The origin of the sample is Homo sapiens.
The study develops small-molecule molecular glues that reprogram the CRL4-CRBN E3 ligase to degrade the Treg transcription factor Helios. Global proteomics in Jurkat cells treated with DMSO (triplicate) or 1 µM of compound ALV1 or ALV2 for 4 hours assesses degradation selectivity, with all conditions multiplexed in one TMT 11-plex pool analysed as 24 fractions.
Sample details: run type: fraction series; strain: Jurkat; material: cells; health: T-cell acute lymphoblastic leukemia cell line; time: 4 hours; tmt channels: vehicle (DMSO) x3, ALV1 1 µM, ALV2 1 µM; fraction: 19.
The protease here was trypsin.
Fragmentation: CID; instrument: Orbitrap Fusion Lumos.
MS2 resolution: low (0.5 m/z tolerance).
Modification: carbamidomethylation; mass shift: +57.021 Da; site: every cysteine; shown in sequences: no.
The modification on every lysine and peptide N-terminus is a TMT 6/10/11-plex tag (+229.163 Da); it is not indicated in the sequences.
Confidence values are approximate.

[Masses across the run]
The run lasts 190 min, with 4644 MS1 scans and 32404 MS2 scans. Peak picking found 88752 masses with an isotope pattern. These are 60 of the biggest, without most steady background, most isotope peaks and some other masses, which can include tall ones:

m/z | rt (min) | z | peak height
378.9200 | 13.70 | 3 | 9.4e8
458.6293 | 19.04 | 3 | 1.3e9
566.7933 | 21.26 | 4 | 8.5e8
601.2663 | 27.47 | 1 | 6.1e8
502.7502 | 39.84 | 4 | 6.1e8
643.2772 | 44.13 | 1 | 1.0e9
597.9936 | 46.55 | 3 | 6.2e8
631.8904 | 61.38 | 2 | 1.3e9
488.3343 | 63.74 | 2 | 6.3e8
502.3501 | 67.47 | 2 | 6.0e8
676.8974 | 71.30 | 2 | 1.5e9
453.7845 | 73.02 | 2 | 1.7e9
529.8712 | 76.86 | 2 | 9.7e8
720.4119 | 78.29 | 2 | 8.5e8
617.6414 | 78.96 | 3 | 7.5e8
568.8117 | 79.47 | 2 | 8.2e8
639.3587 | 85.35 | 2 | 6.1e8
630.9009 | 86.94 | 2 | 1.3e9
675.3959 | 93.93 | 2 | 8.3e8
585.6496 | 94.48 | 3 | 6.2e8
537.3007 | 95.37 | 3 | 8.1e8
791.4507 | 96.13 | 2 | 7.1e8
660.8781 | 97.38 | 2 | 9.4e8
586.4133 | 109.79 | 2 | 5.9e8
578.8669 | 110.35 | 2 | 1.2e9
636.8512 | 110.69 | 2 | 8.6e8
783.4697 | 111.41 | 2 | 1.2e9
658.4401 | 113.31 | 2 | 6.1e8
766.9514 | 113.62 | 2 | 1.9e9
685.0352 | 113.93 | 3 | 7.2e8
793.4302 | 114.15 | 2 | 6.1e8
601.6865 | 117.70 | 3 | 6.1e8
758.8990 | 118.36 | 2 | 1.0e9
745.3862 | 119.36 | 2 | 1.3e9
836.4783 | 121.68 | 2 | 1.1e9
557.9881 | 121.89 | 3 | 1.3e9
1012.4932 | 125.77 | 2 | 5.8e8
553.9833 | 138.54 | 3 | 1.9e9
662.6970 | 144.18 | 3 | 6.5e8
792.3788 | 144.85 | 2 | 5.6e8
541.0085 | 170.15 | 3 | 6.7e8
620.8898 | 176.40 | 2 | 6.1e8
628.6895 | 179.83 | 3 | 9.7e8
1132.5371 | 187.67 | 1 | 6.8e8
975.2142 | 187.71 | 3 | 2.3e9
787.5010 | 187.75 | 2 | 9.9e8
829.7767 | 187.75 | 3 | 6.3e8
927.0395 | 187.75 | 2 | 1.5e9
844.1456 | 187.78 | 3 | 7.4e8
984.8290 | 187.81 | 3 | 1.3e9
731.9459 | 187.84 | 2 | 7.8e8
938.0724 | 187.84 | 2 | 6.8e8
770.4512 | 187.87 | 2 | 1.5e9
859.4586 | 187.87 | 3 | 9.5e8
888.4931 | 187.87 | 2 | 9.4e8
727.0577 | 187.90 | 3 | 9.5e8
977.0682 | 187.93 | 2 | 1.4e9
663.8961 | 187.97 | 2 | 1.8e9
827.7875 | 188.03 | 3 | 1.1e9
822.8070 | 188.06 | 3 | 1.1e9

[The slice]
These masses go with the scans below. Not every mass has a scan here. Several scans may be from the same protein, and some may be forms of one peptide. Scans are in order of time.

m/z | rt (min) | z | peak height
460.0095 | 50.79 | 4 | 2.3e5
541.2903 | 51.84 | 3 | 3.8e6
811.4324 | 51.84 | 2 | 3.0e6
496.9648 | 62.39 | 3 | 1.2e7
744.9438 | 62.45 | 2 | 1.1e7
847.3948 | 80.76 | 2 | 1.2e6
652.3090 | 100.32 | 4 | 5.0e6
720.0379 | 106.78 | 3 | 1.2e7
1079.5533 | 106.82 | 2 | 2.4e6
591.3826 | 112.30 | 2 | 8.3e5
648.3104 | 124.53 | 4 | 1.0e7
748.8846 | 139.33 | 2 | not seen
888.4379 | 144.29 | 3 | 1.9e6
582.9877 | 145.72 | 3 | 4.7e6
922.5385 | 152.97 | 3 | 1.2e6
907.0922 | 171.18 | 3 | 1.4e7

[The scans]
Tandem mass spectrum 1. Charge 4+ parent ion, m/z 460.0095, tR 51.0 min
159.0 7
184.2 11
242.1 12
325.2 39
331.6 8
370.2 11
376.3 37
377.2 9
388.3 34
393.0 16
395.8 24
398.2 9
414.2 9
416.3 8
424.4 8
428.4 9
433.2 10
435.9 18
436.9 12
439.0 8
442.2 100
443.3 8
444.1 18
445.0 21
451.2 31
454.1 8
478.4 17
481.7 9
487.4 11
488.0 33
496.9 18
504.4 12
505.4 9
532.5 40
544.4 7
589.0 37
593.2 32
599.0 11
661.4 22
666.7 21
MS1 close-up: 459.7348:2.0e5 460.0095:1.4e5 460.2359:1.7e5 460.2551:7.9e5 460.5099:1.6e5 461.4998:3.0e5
Annotation:
376.3,y1
377.2,y1 M+1
395.8,b5^2+
445.0,y8^3+ or b9^3+
487.4,y2-18 or b3-18
488.0,b10^3+
532.5,b7^2+
589.0,y7^2+ or b8^2+
661.4,y3 or b4
666.7,b9^2+ or y8^2+
Top hit: AM[Oxidation]GREICLREK (toss-up, 40%)

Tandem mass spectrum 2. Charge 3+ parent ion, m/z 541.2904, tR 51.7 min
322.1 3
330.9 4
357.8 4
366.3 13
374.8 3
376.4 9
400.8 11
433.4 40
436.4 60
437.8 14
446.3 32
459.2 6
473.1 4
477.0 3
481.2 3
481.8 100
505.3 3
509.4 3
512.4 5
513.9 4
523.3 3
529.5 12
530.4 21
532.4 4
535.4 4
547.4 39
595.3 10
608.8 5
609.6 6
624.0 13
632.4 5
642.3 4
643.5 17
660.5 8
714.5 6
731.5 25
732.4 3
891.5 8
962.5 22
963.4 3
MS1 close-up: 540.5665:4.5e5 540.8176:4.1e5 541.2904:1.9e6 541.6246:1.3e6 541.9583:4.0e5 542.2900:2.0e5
Annotation:
330.9,y4^2+
366.3,y5^2+ or b5^2+
376.4,y1
433.4,y2
446.3,y6^2+ or b6^2+
481.8,b7^2+
529.5,b8-18^2+
530.4,y3-17
547.4,y3
595.3,b9^2+
624.0,b10^2+
632.4,b4
643.5,y4-17
660.5,y4
731.5,b5 or y5
962.5,b7
963.4,b7 M+1
Top hit: CNAGVCALNGK (near certain, 99%)

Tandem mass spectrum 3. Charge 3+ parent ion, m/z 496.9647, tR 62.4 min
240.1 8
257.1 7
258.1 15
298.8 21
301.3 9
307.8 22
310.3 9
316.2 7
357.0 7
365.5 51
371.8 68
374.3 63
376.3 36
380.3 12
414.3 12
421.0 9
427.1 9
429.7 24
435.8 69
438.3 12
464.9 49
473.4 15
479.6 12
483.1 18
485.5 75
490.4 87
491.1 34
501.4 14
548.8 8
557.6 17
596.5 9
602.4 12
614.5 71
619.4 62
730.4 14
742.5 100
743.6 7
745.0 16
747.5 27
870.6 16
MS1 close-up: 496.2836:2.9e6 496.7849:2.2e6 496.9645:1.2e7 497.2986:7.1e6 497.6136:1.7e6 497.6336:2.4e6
Annotation:
298.8,b4-18^2+
307.8,b4^2+
310.3,y3^2+
371.8,b5^2+
374.3,y4^2+
376.3,y1
414.3,b2
435.8,b6^2+
438.3,y5^2+
473.4,a3 or y2-17
490.4,y2
491.1,precursor-18^3+
501.4,b3
557.6,b8^2+
596.5,b4-18
602.4,y3-17
614.5,b4
619.4,y3
730.4,y4-17
742.5,b5
743.6,b5 M+1
747.5,y4
870.6,b6
Top hit: LASLQQENK (near certain, 99%)

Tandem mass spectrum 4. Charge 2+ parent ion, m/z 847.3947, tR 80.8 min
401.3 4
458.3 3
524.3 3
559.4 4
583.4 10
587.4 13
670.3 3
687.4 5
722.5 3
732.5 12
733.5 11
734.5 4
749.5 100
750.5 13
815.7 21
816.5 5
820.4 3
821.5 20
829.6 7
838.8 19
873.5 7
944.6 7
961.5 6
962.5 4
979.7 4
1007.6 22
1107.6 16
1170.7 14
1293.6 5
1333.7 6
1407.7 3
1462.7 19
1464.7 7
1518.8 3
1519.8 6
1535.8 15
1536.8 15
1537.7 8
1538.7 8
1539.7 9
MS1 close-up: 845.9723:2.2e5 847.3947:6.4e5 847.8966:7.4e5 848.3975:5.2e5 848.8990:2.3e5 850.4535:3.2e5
Annotation:
401.3,b2
458.3,b3
524.3,y4
559.4,a4
587.4,b4
670.3,y5-17
687.4,y5
722.5,a5
732.5,b5-18
750.5,b5
821.5,b6
838.8,precursor-18^2+
873.5,y6
944.6,y7
979.7,a7
1007.6,b7
1107.6,y8
1170.7,b8
1293.6,y10
1333.7,b9
1407.7,y11
1462.7,b10
1519.8,b11
Top hit: GNGEYAWYYEGR (near certain, 99%)

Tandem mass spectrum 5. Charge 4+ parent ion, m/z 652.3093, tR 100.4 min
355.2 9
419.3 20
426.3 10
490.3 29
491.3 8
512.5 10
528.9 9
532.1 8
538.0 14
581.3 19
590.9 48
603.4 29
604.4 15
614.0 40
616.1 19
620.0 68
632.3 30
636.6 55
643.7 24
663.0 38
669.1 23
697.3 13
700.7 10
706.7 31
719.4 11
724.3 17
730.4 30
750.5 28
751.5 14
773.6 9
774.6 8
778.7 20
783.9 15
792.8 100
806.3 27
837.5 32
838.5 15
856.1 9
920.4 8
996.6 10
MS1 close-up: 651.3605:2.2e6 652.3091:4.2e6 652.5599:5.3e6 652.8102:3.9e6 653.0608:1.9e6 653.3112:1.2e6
Annotation:
419.3,y3
490.3,y4
491.3,y4 M+1
512.5,y8^2+
538.0,y13^3+
590.9,b12^3+
603.4,y5
604.4,y5 M+1
616.1,b8^2+
620.0,b13^3+
706.7,b15^3+
719.4,b4
730.4,b16^3+
750.5,y6
751.5,y6 M+1
792.8,b11^2+
837.5,y7
838.5,y7 M+1
996.6,b6
Top hit: TVECYNPHTDHWSFLAPM[Oxidation]R (near certain, 99%)

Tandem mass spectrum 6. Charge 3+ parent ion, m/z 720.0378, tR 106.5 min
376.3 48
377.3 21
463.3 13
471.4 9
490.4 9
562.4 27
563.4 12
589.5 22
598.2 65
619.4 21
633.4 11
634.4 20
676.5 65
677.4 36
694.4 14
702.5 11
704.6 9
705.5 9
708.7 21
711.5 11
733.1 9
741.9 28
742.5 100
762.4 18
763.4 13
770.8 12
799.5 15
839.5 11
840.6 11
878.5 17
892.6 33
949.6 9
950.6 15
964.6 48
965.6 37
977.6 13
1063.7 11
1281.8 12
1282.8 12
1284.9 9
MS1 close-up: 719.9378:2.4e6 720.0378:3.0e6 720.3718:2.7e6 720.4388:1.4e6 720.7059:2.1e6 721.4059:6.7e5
Annotation:
376.3,y1
471.4,b2
562.4,y2
563.4,y2 M+1
598.2,y9^2+
619.4,y3
634.4,b3
676.5,y4
677.4,y4 M+1
733.1,b11-18^2+
741.9,b11^2+
762.4,b4
770.8,b12^2+
839.5,y5
964.6,b6
965.6,b6 M+1
Top hit: QLYQSDPSGNYGGWK (near certain, 99%)

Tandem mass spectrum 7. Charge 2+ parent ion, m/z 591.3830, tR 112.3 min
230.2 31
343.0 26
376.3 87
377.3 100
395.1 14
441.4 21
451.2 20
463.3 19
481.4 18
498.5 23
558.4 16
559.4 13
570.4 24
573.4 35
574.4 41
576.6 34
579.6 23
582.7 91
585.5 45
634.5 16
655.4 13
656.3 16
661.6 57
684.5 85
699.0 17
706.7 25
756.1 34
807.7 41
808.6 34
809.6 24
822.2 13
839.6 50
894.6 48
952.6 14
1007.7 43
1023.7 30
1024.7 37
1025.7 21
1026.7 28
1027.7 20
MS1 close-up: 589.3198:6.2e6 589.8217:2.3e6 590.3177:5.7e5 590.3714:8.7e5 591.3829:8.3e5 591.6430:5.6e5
Annotation:
481.4,y4-17
498.5,y4
582.7,precursor-18^2+
585.5,b3
684.5,b4
839.6,y7
894.6,b6
1007.7,b7
Top hit: LNQVPILR (near certain, 98%)

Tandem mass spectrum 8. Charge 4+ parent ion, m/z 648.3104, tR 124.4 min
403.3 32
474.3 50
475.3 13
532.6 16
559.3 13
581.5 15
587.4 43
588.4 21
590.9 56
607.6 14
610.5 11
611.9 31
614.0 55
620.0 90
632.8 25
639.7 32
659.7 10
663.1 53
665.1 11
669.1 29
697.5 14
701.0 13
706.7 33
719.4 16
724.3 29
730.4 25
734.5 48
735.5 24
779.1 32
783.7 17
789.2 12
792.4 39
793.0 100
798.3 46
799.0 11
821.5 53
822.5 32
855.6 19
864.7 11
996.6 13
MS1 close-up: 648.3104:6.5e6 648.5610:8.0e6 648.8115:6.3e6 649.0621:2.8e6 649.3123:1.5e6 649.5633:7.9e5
Relative to scan 5, this peptide measures about 16.00 Da lighter. Recurring here: that scan's b4, b6, b11^2+, b12^3+, b13^3+ and b15^3+. Shifted by that mass: that scan's y3 to 403.3, y4 to 474.3, y5 to 587.4, y6 to 734.5, y7 to 821.5.
Annotation:
403.3,y3
474.3,y4
475.3,y4 M+1
532.6,y13^3+
559.3,b3
587.4,y5
588.4,y5 M+1
590.9,b12^3+
620.0,b13^3+
706.7,b15^3+
719.4,b4
734.5,y6
735.5,y6 M+1
792.4,b11^2+
798.3,y13^2+
821.5,y7
822.5,y7 M+1
996.6,b6
Top hit: TVECYNPHTDHWSFLAPMR (near certain, 99%)

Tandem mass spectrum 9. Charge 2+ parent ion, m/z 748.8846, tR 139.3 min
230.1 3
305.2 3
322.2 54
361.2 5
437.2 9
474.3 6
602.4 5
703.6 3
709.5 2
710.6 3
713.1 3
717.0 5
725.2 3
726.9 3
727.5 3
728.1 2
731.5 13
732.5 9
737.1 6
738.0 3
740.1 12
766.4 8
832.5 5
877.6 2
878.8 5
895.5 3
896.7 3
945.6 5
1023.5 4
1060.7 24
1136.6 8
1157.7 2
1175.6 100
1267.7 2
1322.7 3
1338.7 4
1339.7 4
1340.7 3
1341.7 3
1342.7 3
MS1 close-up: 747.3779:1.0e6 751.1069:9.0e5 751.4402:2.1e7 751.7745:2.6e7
Annotation:
305.2,y2-17
322.2,y2
361.2,b1
437.2,y3
474.3,b2
602.4,b3
731.5,b4
740.1,precursor-18^2+
766.4,y6
832.5,b5
895.5,y7
945.6,b6
1023.5,y8
1060.7,b7
1136.6,y9
1157.7,b8-18
1175.6,b8
1322.7,b9
Top hit: MIQETLDDFR (near certain, 99%)

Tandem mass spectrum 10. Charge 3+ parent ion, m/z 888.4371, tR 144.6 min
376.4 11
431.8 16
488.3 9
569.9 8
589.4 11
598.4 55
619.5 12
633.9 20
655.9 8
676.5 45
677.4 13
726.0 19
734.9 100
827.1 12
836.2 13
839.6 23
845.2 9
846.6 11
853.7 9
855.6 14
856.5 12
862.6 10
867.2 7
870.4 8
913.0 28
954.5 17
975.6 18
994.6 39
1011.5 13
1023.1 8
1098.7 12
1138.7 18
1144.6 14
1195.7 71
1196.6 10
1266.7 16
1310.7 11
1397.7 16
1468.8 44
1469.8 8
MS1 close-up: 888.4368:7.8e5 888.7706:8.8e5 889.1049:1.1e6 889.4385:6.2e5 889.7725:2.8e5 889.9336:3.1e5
Against scan 6, this peptide measures about 505.20 Da heavier. The peaks in common include scan 6's y1, y3, y4, y5 and y9^2+. Shifted by that mass, divided by the ion's charge: scan 6's b11^2+ to 994.6 (b15^2+ here), b12^2+ to 1023.1 (b16^2+ here).
Annotation:
376.4,y1
431.8,b5^2+
488.3,b6^2+
569.9,b7^2+
589.4,y9-18^2+
598.4,y9^2+
619.5,y3
633.9,b8^2+
655.9,y10^2+
676.5,y4
726.0,b10-18^2+
734.9,b10^2+
827.1,b12^2+
836.2,y13-18^2+
839.6,y5
845.2,y13^2+
846.6,b13-18^2+
855.6,b13^2+
862.6,b5
913.0,b14^2+
954.5,y6
975.6,b6
994.6,b15^2+
1011.5,y7
1023.1,b16^2+
1098.7,y8
1138.7,b7
1144.6,b18^2+
1195.7,y9
1196.6,y9 M+1
1266.7,b8
1310.7,y10
1397.7,y11
1468.8,b10
1469.8,b10 M+1
Top hit: HYGFQLYQSDPSGN[Deamidated]YGGWK (near certain, 99%)

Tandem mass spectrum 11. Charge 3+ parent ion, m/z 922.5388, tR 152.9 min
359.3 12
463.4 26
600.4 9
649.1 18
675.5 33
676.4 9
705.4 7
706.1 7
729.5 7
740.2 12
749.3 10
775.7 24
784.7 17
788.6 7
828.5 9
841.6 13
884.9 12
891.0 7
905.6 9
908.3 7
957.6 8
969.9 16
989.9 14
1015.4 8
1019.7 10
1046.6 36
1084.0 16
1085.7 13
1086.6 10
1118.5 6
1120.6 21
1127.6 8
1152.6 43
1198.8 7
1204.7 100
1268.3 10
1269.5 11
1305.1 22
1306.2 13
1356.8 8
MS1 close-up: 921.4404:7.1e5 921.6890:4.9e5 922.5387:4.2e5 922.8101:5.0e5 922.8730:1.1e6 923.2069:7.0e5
Annotation:
359.3,b1
463.4,y2
675.5,y4
676.4,y4 M+1
788.6,y5
884.9,b15^2+
957.6,y16-18^2+
989.9,b17^2+
1015.4,y17^2+
1046.6,b18^2+
1085.7,b19-18^2+
1120.6,y19^2+
1152.6,b20^2+
Top hit: EPAPLPSRPQVPTPAPLLPDSK (very likely, 90%)

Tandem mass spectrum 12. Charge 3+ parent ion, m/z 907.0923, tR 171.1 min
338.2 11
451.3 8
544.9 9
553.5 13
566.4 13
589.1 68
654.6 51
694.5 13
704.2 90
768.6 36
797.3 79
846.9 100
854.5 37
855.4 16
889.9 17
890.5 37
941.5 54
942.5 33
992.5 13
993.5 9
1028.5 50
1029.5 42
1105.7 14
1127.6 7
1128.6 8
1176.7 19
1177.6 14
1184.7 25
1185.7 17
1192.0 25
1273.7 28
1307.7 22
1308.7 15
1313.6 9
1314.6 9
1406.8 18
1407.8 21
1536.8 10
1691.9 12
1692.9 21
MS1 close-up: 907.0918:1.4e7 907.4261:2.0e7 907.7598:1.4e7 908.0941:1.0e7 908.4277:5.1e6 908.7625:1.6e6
Annotation:
338.2,y2
451.3,y3
553.5,b8^2+
566.4,y4
589.1,b9^2+
654.6,b10^2+
694.5,y5
704.2,b11^2+
768.6,b12^2+
797.3,b13^2+
846.9,b14^2+
854.5,y6
855.4,y6 M+1
889.9,b15^2+
941.5,y7
942.5,y7 M+1
992.5,b7
993.5,b7 M+1
1028.5,y8
1105.7,b8
1127.6,y9
1176.7,b9
1177.6,b9 M+1
1184.7,y10
1185.7,y10 M+1
1192.0,b20^2+
1307.7,b10
1308.7,b10 M+1
1313.6,y11
1406.8,b11
1691.9,b14
Top hit: AQETMDSLAMVEGVSSCQDLYR (near certain, 99%)

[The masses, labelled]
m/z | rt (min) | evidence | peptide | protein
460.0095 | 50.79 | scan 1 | AM[Oxidation]GREICLREK (only a guess) | BDP1, if the peptide is right
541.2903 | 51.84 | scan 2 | CNAGVCALNGK | IVNS1ABP
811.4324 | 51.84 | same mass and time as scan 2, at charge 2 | CNAGVCALNGK | IVNS1ABP
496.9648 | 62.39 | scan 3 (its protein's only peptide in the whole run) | LASLQQENK | CCDC6 (rests on one peptide)
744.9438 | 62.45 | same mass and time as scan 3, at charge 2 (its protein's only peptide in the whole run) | LASLQQENK | CCDC6 (rests on one peptide)
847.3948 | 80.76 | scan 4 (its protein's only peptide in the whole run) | GNGEYAWYYEGR | RNF146 (rests on one peptide)
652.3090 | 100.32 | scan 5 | TVECYNPHTDHWSFLAPM[Oxidation]R | IVNS1ABP
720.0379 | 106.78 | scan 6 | QLYQSDPSGNYGGWK | PSMA4
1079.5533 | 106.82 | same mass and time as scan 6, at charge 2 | QLYQSDPSGNYGGWK | PSMA4
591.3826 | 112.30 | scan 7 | LNQVPILR | BDP1
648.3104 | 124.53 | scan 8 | TVECYNPHTDHWSFLAPMR | IVNS1ABP
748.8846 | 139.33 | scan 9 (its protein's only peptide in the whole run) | MIQETLDDFR | NEDD1 (rests on one peptide)
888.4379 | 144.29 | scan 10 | HYGFQLYQSDPSGN[Deamidated]YGGWK | PSMA4
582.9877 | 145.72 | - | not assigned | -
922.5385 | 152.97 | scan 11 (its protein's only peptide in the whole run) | EPAPLPSRPQVPTPAPLLPDSK | MNT (rests on one peptide)
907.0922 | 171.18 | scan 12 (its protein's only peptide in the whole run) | AQETMDSLAMVEGVSSCQDLYR | DNAAF5 (rests on one peptide)

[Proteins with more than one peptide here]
- Scans 2, 5 and 8: 2 peptides of Influenza virus NS1A-binding protein (IVNS1ABP, Q9Y6Y0). These scans cover residues 384-402 and 454-464 of its 642 residues.
- Scans 6 and 10: 2 peptides of Proteasome subunit alpha type-4 (PSMA4, P25789). These scans cover residues 142-160 of its 261 residues.